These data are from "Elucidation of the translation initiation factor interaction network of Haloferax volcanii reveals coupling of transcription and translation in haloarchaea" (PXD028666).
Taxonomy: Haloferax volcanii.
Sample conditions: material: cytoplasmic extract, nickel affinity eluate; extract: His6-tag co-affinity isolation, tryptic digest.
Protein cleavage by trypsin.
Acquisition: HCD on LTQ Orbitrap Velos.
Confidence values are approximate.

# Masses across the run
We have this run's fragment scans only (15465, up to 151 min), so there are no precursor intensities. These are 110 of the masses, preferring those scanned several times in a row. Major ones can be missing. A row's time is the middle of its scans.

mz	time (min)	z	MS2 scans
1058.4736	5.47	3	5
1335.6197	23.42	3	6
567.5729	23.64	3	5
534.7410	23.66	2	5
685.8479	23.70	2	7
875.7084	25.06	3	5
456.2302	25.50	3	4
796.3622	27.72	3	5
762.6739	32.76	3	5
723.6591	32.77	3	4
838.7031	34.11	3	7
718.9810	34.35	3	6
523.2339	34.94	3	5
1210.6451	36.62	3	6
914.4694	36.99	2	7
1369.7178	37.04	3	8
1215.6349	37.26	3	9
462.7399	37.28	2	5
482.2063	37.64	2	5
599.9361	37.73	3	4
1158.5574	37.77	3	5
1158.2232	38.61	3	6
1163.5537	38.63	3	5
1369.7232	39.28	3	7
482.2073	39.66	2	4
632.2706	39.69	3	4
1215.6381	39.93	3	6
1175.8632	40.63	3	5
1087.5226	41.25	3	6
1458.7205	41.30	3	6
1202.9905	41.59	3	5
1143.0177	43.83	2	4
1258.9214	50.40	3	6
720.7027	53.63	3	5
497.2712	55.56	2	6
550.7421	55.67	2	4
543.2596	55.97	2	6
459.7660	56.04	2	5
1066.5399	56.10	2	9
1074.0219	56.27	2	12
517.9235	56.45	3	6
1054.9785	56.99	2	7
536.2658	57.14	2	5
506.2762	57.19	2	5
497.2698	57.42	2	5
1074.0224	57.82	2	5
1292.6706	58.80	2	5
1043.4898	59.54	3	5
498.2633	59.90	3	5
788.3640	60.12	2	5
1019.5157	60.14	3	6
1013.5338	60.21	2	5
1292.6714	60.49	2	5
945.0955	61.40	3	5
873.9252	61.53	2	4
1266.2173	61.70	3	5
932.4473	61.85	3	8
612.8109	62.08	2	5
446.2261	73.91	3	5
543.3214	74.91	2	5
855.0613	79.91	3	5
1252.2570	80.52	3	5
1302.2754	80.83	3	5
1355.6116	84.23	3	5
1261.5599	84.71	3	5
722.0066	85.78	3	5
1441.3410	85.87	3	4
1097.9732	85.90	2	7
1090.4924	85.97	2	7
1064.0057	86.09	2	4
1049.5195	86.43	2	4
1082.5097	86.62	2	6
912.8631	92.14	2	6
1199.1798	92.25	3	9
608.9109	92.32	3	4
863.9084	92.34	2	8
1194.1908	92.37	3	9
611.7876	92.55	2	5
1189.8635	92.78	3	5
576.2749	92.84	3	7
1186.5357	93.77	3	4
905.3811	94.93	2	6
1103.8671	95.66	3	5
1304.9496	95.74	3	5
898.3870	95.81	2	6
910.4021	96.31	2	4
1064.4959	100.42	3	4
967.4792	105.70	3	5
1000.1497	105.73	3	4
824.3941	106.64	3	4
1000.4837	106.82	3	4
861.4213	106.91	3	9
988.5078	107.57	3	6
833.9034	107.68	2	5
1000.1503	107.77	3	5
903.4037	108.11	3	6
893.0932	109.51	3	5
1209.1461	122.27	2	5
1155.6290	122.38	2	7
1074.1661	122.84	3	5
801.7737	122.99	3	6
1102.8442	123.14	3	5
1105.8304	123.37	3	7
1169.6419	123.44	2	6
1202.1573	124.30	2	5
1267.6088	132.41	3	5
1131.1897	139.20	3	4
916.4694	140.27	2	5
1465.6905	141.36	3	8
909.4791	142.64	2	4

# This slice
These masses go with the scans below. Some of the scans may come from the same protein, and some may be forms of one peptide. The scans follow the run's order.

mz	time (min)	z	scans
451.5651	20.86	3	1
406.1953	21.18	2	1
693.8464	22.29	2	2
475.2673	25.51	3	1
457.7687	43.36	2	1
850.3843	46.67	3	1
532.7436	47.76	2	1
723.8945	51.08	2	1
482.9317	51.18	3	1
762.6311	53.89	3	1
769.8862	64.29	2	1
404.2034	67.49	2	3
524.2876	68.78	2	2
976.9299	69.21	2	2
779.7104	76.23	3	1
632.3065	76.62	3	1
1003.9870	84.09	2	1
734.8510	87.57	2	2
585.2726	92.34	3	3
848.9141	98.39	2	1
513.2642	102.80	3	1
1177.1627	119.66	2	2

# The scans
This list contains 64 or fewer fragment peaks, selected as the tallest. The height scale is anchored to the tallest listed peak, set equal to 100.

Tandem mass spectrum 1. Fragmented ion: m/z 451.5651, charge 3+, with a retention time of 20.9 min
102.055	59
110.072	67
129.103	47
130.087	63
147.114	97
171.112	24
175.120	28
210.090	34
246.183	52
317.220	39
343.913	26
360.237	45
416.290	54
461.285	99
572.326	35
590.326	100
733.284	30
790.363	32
Annotation: nothing assigned
Matches: no peptide assigned

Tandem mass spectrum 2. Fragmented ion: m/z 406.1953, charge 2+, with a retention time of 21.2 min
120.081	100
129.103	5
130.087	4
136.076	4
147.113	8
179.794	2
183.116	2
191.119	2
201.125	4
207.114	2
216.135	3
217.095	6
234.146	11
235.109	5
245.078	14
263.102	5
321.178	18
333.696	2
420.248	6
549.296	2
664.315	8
Annotation:
ion	m/z
imm(F)	120.081
y(3)	321.178
int DE	245.078
y(2)	234.146
y(1)	147.113
y(6)	664.315
y(4)	420.248
y(1)-H2O	129.103
a(2)	235.109
b(2)	263.102
y(1)-NH3	130.087
y(2)-H2O	216.135
Matches:
#1 FDEVSSK 0.98
From: Heme-binding protein (JK351_12795, A0A8T5CGM3)

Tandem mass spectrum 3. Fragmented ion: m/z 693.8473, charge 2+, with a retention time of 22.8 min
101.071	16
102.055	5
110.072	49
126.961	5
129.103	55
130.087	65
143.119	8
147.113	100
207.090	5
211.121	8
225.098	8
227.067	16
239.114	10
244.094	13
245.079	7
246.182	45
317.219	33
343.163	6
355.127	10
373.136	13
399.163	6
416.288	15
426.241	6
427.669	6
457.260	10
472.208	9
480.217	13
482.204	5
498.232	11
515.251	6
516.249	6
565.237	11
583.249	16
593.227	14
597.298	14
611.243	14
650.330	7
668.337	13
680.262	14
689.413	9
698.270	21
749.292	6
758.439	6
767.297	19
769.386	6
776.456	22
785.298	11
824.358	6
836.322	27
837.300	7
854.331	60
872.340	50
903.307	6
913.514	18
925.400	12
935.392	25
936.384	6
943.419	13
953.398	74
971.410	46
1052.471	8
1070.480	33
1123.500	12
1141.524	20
Annotation: nothing assigned
Matches: not identified

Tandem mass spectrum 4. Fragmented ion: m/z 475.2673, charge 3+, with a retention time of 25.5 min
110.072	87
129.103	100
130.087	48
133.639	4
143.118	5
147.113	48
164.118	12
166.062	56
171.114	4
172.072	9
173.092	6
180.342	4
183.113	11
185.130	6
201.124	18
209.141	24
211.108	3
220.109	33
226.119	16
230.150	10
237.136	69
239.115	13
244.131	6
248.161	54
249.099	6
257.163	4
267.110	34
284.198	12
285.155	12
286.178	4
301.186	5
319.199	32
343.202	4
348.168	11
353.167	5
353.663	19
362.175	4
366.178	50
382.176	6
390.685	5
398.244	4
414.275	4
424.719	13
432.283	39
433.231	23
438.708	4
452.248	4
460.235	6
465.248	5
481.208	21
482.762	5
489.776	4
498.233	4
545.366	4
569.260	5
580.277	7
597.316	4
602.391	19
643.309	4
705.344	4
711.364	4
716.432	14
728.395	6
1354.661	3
Annotation:
ion	m/z
y(1)-H2O	129.103
imm(H)	110.072
b(2)	237.136
y(2)	248.161
b(3)	366.178
y(1)	147.113
y(1)-NH3	130.087
y(4)	432.283
int HE	267.110
y(3)	319.199
a(2)	209.141
int HEVD	481.208
y(6)	602.391
y(7)	716.432
int HE-CO	239.115
int GIL	284.198
int NGI	285.155
b(3)-H2O	348.168
y(2)-H2O	230.150
int NG	172.072
b(5)	580.277
int AT	173.092
int LA	185.130
int HE-H2O	249.099
int DK	244.131
b(4)	465.248
int GI-CO	143.118
y(3)-H2O	301.186
int GI	171.114
y(5)	545.366
y(4)-H2O	414.275
int NGIL	398.244
int VDK	343.202
int LAT	286.178
Matches:
#1 VHEVDKNGILATK 0.99
From: Putative nickel insertion protein (larC, A0A8T5C467)

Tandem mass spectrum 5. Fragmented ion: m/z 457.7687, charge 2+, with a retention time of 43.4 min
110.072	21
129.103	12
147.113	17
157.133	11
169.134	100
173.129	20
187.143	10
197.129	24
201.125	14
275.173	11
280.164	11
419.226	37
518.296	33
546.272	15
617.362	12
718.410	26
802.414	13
Annotation:
ion	m/z
a(2)	169.134
y(5)	419.226
y(6)	518.296
y(8)	718.410
b(2)	197.129
y(1)	147.113
y(2)-NH3	201.125
y(1)-H2O	129.103
y(7)	617.362
y(3)	275.173
b(3)-H2O	280.164
Matches:
#1 PVTVVGSGAK 0.99
From: Translation initiation factor eIF-2B (FQA18_04565, A0A6C0UW22)

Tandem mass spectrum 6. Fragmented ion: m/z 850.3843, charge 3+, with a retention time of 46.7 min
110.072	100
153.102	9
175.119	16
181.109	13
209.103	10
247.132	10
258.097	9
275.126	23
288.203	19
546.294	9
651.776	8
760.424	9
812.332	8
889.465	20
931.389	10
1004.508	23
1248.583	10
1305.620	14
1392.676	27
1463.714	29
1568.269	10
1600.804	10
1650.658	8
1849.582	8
Annotation: nothing assigned
Matches: unknown

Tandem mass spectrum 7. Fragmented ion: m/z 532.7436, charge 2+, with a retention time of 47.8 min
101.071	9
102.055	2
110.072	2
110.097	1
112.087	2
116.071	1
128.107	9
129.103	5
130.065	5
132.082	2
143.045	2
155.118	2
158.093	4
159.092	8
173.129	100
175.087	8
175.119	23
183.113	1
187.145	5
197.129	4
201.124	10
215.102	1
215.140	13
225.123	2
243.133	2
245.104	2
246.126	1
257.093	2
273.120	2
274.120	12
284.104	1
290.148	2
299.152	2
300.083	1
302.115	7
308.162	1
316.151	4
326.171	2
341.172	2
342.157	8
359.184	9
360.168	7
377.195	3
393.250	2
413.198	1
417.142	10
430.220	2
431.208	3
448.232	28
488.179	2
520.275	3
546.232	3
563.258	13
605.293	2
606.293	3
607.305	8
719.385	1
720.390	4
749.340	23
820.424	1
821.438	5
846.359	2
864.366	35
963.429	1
Annotation:
ion	m/z
a(2)	173.129
y(7)	864.366
y(1)	175.119
y(6)	749.340
b(2)	201.124
imm(Q)	101.071
y(1)-NH3	158.093
b(3)	316.151
b(5)	546.232
imm(E)	102.055
imm(R-NH3)	112.087
y(7)-H2O	846.359
int VD	215.102
b(2)-H2O	183.113
y(8)	963.429
Matches:
#1 TVDTEQESR 0.75
From: Uncharacterized protein (JK351_10240, A0A8T5CDL7), if the peptide is right

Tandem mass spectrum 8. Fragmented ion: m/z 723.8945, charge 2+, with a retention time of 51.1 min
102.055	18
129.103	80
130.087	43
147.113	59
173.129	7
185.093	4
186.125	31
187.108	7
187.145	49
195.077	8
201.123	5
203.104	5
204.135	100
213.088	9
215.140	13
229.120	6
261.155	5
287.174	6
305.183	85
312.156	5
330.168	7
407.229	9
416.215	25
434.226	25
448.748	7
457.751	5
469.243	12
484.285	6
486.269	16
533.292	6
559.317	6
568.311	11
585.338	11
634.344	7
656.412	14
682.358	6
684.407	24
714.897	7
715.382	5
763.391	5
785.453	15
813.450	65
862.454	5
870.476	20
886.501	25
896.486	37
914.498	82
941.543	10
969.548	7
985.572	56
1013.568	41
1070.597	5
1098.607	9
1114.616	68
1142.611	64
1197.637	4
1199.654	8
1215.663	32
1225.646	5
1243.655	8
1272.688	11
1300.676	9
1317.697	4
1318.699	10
Annotation:
ion	m/z
y(2)	204.135
y(3)	305.183
b(8)	914.498
y(1)-H2O	129.103
a(10)	1114.616
b(7)	813.450
b(10)	1142.611
y(1)	147.113
a(9)	985.572
a(2)	187.145
y(1)-NH3	130.087
b(9)	1013.568
b(8)-H2O	896.486
a(11)	1215.663
y(2)-H2O	186.125
y(4)-H2O	416.215
y(4)	434.226
a(8)	886.501
b(6)	684.407
imm(E)	102.055
b(4)	486.269
a(7)	785.453
a(6)	656.412
b(2)	215.140
b(4)-NH3	469.243
a(12)	1272.688
b(5)-NH3	568.311
b(5)	585.338
b(7)++	407.229
b(12)	1300.676
b(11)	1243.655
y(2)-NH3	187.108
b(3)	330.168
p-H2O++	714.897
y(6)	634.344
b(8)-H2O++	448.748
int TV-CO	173.129
y(10)++	559.317
int ID	229.120
int IDRV	484.285
y(3)-H2O	287.174
y(5)	533.292
y(7)	763.391
b(3)-H2O	312.156
b(8)++	457.751
int TV	201.123
y(8)	862.454
p-NH3++	715.382
b(11)-H2O	1225.646
Matches:
#1 TIDRVVETVETGK 0.99
From: Translation initiation factor eIF-2B (FQA18_04565, A0A6C0UW22)

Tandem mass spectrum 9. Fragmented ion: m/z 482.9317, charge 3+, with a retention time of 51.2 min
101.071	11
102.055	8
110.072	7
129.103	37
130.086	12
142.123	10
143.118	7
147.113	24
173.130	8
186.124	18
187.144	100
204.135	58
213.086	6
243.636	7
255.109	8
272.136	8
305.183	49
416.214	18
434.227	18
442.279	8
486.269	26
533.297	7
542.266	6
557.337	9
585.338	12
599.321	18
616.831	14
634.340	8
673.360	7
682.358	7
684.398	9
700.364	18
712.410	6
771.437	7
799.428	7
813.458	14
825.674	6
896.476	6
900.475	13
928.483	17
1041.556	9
Same neutral mass as scan 8, in a different charge state and at about the same time. Shared peaks include scan 8's b(6), b(7), y(1), y(2), y(3), y(4), y(5) and y(6).
Annotation:
ion	m/z
a(2)	187.144
y(2)	204.135
y(3)	305.183
y(1)-H2O	129.103
b(4)	486.269
y(1)	147.113
y(4)	434.227
y(4)-H2O	416.214
y(2)-H2O	186.124
b(7)	813.458
y(11)++	616.831
b(5)	585.338
y(1)-NH3	130.086
b(6)	684.398
a(5)	557.337
int DR	272.136
imm(E)	102.055
y(6)	634.340
y(5)	533.297
b(4)++	243.636
b(8)-H2O	896.476
Matches:
#1 TIDRVVETVETGK 0.99
From: Translation initiation factor eIF-2B (FQA18_04565, A0A6C0UW22)

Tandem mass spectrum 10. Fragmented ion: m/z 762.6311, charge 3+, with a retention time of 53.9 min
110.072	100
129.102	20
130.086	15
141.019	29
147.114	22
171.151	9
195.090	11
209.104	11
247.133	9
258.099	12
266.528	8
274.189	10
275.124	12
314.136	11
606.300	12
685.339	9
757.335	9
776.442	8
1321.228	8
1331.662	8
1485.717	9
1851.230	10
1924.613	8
Annotation: nothing assigned
Matches: unknown

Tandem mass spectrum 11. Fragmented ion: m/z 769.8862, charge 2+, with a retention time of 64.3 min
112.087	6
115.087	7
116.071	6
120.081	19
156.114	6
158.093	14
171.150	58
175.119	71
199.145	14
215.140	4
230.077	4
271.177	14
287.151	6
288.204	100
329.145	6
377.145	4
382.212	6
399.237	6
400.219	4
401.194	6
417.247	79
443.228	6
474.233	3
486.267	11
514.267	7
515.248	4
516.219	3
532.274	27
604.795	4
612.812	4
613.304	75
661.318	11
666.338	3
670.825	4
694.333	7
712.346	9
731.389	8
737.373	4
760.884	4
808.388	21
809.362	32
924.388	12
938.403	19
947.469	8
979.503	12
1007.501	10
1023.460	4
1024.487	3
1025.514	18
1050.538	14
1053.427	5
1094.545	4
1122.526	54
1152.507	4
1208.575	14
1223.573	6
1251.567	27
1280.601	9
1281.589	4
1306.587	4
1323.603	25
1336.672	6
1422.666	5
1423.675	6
Annotation:
ion	m/z
y(2)	288.204
y(3)	417.247
y(10)++	613.304
y(1)	175.119
a(2)	171.150
b(10)	1122.526
y(4)	532.274
b(11)	1251.567
y(11)-NH3	1323.603
y(6)	808.388
imm(F)	120.081
y(10)-NH3	1208.575
y(2)-NH3	271.177
b(2)	199.145
y(1)-NH3	158.093
a(9)	979.503
y(5)	661.318
b(9)	1007.501
y(7)-NH3	947.469
b(7)	731.389
y(4)-H2O	514.267
imm(R-NH3)	112.087
y(3)-H2O	399.237
a(11)	1223.573
y(12)-NH3 M+1	1423.675
int VDGG	329.145
y(12)-NH3	1422.666
y(4)-NH3	515.248
a(10)	1094.545
y(10)-NH3++	604.795
y(3)-NH3	400.219
int DGG	230.077
p-H2O++	760.884
int DGGF	377.145
y(7)-NH3++	474.233
Matches:
#1 VVDGGFRFEN[Deamidated]EIR 0.99
From: Translation initiation factor eIF-2B (FQA18_04565, A0A6C0UW22)

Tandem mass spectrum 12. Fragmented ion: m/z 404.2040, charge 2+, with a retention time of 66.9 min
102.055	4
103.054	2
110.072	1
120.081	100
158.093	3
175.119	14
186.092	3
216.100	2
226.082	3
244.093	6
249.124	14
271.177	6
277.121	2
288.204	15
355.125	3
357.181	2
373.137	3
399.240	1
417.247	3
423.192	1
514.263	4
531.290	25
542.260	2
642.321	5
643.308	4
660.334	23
Annotation: nothing assigned
Matches: none found

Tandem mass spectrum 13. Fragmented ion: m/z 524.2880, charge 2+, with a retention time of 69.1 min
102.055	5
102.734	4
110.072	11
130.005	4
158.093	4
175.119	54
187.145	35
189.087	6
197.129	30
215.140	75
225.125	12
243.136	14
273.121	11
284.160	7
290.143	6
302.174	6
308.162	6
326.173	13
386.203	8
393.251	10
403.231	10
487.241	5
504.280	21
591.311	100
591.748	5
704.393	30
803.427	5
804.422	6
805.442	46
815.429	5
Annotation:
ion	m/z
y(5)	591.311
a(2)	215.140
y(1)	175.119
y(7)	805.442
y(6)	704.393
y(4)	504.280
b(2)	243.136
b(3)-H2O	326.173
b(2)-H2O	225.125
y(2)-NH3	273.121
y(3)	403.231
y(3)-NH3	386.203
int TLS-H2O	284.160
int TLS	302.174
y(2)	290.143
int ST	189.087
a(1)	102.055
y(1)-NH3	158.093
Matches:
#1 ELTLSTIDR 0.99
From: Translation initiation factor eIF-2B (FQA18_04565, A0A6C0UW22)

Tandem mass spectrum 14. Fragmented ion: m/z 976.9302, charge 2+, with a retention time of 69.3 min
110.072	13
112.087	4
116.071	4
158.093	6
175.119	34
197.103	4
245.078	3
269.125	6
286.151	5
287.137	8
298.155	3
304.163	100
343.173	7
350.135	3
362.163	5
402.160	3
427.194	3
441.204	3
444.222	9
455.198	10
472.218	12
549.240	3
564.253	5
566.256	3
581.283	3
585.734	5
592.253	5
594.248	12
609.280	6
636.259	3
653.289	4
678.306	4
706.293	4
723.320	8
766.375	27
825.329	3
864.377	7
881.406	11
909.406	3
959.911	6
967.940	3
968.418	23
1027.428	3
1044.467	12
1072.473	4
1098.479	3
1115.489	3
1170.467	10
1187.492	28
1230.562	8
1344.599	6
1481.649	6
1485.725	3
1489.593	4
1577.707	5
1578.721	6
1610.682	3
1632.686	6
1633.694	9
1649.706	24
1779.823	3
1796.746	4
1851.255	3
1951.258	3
Annotation:
ion	m/z
y(2)	304.163
y(1)	175.119
b(9)	1187.492
y(6)	766.375
b(13)	1649.706
p-NH3++	968.418
imm(H)	110.072
b(9)++	594.248
y(8)	1044.467
b(4)	472.218
y(7)	881.406
b(9)-NH3	1170.467
b(7)++	455.198
a(4)	444.222
b(13)-NH3 M+1	1633.694
b(6)	723.320
y(9)	1230.562
y(2)-NH3	287.137
b(3)	343.173
y(7)-NH3	864.377
y(10)	1344.599
b(13)-NH3	1632.686
y(11)	1481.649
y(1)-NH3	158.093
b(5)	609.280
b(9)-NH3++	585.734
b(5)-NH3	592.253
y(2)-H2O	286.151
b(6)-NH3	706.293
imm(R-NH3)	112.087
y(5)	653.289
y(14)	1796.746
b(2)-NH3	197.103
b(8)	1072.473
y(8)-NH3	1027.428
y(4)	566.256
y(3)-NH3	402.160
y(5)-NH3	636.259
y(7)++	441.204
a(5)	581.283
p-H2O++	967.940
int SFD	350.135
y(12)	1610.682
y(4)-NH3	549.240
b(7)	909.406
int DE	245.078
Matches:
#1 RGEEHNWYDLSFDER 0.99
From: Heme-binding protein (JK351_12795, A0A8T5CGM3)

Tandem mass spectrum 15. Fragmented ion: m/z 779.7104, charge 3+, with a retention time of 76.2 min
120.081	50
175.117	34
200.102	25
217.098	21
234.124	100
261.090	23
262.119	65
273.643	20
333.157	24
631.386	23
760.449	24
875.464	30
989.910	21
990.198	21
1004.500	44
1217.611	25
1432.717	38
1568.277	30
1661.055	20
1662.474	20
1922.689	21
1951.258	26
Annotation:
ion	m/z
a(2)	234.124
b(2)	262.119
imm(F)	120.081
y(8)	1004.500
y(12)	1432.717
y(1)	175.117
y(7)	875.464
y(10)	1217.611
int AQ	200.102
b(3)	333.157
y(6)	760.449
int ME	261.090
y(5)	631.386
Matches:
#1 NFAQAMELSQNVEDEQSLKR 0.90
From: DNA-directed RNA polymerase (FQA18_06735, A0A558GC96)

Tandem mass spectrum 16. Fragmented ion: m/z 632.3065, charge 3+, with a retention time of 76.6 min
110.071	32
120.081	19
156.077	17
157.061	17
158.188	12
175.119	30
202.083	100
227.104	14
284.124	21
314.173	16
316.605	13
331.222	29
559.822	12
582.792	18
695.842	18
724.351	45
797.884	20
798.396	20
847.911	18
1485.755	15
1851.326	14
Annotation:
ion	m/z
b(2)	202.083
y(13)++	724.351
y(1)	175.119
y(2)	331.222
b(3)-NH3	284.124
y(14)++ M+1	798.396
y(14)++	797.884
imm(F)	120.081
y(12)++	695.842
y(10)++	582.792
int PE	227.104
Matches:
#1 SNVFGPELGEFSNADRR 0.90
From: Proteasome subunit beta (psmB, D4GYZ1)

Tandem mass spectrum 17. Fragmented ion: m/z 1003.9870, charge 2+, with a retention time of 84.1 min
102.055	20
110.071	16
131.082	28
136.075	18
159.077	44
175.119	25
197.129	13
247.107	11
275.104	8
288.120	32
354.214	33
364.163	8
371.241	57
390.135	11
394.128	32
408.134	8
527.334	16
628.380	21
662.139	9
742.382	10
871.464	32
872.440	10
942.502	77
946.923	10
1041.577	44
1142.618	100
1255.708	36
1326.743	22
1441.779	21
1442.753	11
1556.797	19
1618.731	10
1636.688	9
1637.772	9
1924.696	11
Annotation:
ion	m/z
y(11)	1142.618
y(9)	942.502
y(3)	371.241
y(10)	1041.577
b(2)	159.077
y(12)	1255.708
y(3)-NH3	354.214
b(3)	288.120
y(8)	871.464
int YDD	394.128
a(2)	131.082
y(1)	175.119
y(13)	1326.743
y(14)	1441.779
y(6)	628.380
imm(E)	102.055
y(15)	1556.797
imm(Y)	136.075
y(5)	527.334
int VP	197.129
b(16)-H2O	1618.731
Matches:
#1 SAEYDDALTVANETGVPVR 0.99
From: Putative nickel insertion protein (larC, A0A8T5C467)

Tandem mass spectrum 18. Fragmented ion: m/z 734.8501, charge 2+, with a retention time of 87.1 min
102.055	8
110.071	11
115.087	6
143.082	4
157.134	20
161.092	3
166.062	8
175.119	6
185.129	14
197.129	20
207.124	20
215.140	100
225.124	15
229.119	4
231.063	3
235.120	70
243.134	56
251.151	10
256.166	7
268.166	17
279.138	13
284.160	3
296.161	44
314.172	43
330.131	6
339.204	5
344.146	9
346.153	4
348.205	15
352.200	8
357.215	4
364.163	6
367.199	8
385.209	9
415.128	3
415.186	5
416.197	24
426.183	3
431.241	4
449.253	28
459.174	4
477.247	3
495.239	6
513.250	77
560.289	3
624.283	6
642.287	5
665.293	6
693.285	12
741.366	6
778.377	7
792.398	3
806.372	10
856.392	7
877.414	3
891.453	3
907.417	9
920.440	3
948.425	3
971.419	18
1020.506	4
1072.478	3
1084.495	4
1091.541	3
Annotation:
ion	m/z
a(2)	215.140
y(4)	513.250
int PH	235.120
b(2)	243.134
b(3)-H2O	296.161
b(3)	314.172
y(4)-CH4SO	449.253
y(3)	416.197
int LA-CO	157.134
int PH-CO	207.124
y(8)	971.419
int PHL	348.205
b(2)-H2O	225.124
int LA	185.129
y(2)	279.138
imm(H)	110.071
int HL	251.151
b(4)	385.209
int IDD	344.146
y(8)-CH4SO	907.417
y(3)-CH4SO	352.200
a(1)	102.055
b(4)-H2O	367.199
int LAA	256.166
y(7)	856.392
y(4)-H2O	495.239
y(6)	741.366
int DDV	330.131
y(5)-H2O	624.283
int EPH	364.163
int AA-CO	115.087
y(5)	642.287
int AIDD	415.186
int EPH-H2O	346.153
y(9)	1084.495
int AA	143.082
int DDVE	459.174
int ID	229.119
a(4)	357.215
y(9)-CH4SO	1020.506
int EPHL	477.247
y(10)-CH4SO	1091.541
y(7)-CH4SO	792.398
int DD	231.063
Matches:
#1 ELAAIDDVEPHLM[Oxidation] 0.98
From: Translation initiation factor eIF-2B (FQA18_04565, A0A6C0UW22)

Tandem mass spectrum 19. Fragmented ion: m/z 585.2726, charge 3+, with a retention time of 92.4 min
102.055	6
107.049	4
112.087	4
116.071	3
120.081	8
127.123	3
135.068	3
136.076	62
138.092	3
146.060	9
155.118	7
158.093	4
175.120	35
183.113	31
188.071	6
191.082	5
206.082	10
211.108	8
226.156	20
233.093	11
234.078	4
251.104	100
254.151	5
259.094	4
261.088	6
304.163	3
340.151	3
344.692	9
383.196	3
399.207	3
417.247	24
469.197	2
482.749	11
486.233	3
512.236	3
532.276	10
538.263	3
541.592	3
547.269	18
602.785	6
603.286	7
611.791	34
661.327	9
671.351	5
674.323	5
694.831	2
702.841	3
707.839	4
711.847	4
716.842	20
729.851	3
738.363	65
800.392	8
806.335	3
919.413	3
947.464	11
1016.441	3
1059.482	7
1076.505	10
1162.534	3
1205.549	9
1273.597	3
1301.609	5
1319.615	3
Annotation: nothing assigned
Matches: no confident match

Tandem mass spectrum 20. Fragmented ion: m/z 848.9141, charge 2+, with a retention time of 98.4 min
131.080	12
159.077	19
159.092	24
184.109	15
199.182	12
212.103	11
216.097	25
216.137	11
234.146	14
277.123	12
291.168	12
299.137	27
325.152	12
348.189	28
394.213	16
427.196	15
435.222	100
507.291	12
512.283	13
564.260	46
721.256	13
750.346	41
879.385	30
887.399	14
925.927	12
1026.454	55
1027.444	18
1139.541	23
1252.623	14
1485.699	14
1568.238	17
Annotation:
ion	m/z
y(5)	435.222
y(9)	1026.454
y(6)	564.260
y(7)	750.346
y(8)	879.385
y(4)	348.189
int TGG	216.097
imm(W)	159.092
y(10)	1139.541
int TG	159.077
y(9) M+1	1027.444
b(6)-H2O	427.196
y(11)	1252.623
y(2)	234.146
int TG-CO	131.080
y(3)	291.168
int FE	277.123
b(3)-H2O	212.103
y(2)-H2O	216.137
Matches:
#1 GATGGTLLFEWESGGSK 0.99
From: HTR-like protein (FQA18_08190, A0A558GBG9)

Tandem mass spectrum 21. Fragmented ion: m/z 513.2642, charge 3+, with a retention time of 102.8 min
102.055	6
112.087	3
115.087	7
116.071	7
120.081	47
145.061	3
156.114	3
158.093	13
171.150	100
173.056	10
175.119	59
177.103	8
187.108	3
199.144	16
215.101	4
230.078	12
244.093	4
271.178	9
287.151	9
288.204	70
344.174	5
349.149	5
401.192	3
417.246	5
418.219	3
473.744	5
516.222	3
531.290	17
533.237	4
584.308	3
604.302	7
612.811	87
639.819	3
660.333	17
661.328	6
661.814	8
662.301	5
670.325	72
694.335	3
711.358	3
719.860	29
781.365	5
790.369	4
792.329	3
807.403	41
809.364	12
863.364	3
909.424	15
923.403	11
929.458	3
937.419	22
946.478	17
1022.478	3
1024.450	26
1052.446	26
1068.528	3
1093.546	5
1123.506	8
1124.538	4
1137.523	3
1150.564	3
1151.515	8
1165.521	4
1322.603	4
Against scan 11, this peptide measures about 0.99 Da lighter. Shared peaks include scan 11's b(2), y(1), y(2) and y(3). Shifted by that mass, divided by the ion's charge: scan 11's y(4) to 531.290, y(5) to 660.333, y(6) to 807.403, y(10)++ to 612.811.
Annotation:
ion	m/z
a(2)	171.150
y(10)++	612.811
y(11)++	670.325
y(2)	288.204
y(1)	175.119
imm(F)	120.081
y(6)	807.403
y(12)++	719.860
y(5)	660.333
y(4)	531.290
y(7)-NH3	946.478
b(2)	199.144
y(1)-NH3	158.093
int DGG	230.078
int DG	173.056
y(2)-NH3	271.178
y(11)-NH3++	661.814
y(10)-NH3++	604.302
y(5) M+1	661.328
imm(E)	102.055
y(3)	417.246
y(8)-NH3	1093.546
y(7)-NH3++	473.744
int VD	215.101
int EN	244.093
y(6)-NH3	790.369
imm(R-NH3)	112.087
y(9)-NH3	1150.564
int GGFR	418.219
int VD-CO	187.108
int DG-CO	145.061
Matches:
#1 VVDGGFRFENEIR 0.99
From: Translation initiation factor eIF-2B (FQA18_04565, A0A6C0UW22)

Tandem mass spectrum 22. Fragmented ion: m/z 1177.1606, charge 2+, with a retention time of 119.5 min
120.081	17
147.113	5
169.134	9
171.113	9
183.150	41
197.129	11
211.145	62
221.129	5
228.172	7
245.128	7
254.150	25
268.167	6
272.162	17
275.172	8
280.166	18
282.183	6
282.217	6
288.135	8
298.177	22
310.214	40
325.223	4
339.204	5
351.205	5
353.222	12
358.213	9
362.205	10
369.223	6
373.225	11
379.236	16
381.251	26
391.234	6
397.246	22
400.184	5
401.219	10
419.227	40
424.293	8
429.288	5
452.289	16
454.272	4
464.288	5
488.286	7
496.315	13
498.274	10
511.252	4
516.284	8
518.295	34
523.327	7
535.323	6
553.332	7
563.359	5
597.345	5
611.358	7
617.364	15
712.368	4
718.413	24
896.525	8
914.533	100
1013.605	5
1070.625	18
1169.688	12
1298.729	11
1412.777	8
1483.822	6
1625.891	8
Compared with scan 5, this peptide measures about 1438.78 Da heavier. Recurring here: scan 5's y(1), y(3), y(6), y(7) and y(8).
Annotation:
ion	m/z
y(10)	914.533
int PL	211.145
int PL-CO	183.150
int PLV	310.214
b(4)	419.227
y(6)	518.295
int PLVA	381.251
b(3)-H2O	254.150
y(8)	718.413
int VPVT	397.246
int PVT	298.177
int PVT-H2O	280.166
y(12)	1070.625
b(3)	272.162
imm(F)	120.081
int PLVAA	452.289
y(7)	617.364
int PVTVV	496.315
y(13)	1169.688
int VGVP	353.222
int VP	197.129
y(14)	1298.729
b(4)-H2O	401.219
b(5)-H2O	498.274
y(4)	362.205
int FPL	358.213
b(2)	171.113
int VP-CO	169.134
y(18)	1625.891
y(3)	275.172
y(10)-H2O	896.525
b(5)	516.284
y(15)	1412.777
int PVTVVG	553.332
int PLVAAA	523.327
int FP	245.128
b(6)-H2O	611.358
a(5)	488.286
y(16)	1483.822
a(4)	391.234
y(1)	147.113
int NEVG	400.184
y(11)	1013.605
Matches:
#1 IGTFPLVAAANEVGVPVTVVGSGAK 0.99
From: Translation initiation factor eIF-2B (FQA18_04565, A0A6C0UW22)

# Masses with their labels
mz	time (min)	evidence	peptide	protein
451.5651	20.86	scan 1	unassigned	-
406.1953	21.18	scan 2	FDEVSSK	Heme-binding protein (A0A8T5CGM3)
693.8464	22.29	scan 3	unassigned	-
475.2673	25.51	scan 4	VHEVDKNGILATK	larC
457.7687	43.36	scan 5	PVTVVGSGAK	Translation initiation factor eIF-2B (A0A6C0UW22)
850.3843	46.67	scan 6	unassigned	-
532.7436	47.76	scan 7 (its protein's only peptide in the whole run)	TVDTEQESR (uncertain)	Uncharacterized protein (A0A8T5CDL7), if the peptide is right (rests on one peptide)
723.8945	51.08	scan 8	TIDRVVETVETGK	Translation initiation factor eIF-2B (A0A6C0UW22)
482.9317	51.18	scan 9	TIDRVVETVETGK	Translation initiation factor eIF-2B (A0A6C0UW22)
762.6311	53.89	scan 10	unassigned	-
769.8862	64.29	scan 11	VVDGGFRFEN[Deamidated]EIR	Translation initiation factor eIF-2B (A0A6C0UW22)
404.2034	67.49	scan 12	unassigned	-
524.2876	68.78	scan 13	ELTLSTIDR	Translation initiation factor eIF-2B (A0A6C0UW22)
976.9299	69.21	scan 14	RGEEHNWYDLSFDER	Heme-binding protein (A0A8T5CGM3)
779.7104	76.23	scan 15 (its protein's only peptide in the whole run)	NFAQAMELSQNVEDEQSLKR	DNA-directed RNA polymerase (A0A558GC96) (rests on one peptide)
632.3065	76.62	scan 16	SNVFGPELGEFSNADRR	psmB
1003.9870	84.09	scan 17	SAEYDDALTVANETGVPVR	larC
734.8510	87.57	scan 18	ELAAIDDVEPHLM[Oxidation]	Translation initiation factor eIF-2B (A0A6C0UW22)
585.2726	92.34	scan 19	unassigned	-
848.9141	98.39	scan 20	GATGGTLLFEWESGGSK	HTR-like protein (A0A558GBG9)
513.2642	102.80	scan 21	VVDGGFRFENEIR	Translation initiation factor eIF-2B (A0A6C0UW22)
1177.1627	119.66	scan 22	IGTFPLVAAANEVGVPVTVVGSGAK	Translation initiation factor eIF-2B (A0A6C0UW22)

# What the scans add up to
- Scans 2 and 14: 2 peptides of Heme-binding protein (JK351_12795, A0A8T5CGM3). These scans cover residues 157-171 and 225-231 of its 501 residues.
- Scans 4 and 17: 2 peptides of Putative nickel insertion protein (larC, A0A8T5C467). These scans cover residues 44-56 and 458-476 of its 493 residues.
- Scans 5, 8, 9, 11, 13, 18, 21 and 22: 6 peptides of Translation initiation factor eIF-2B (FQA18_04565, A0A6C0UW22). These scans cover residues 86-103, 162-174 and 205-242 of its 282 residues.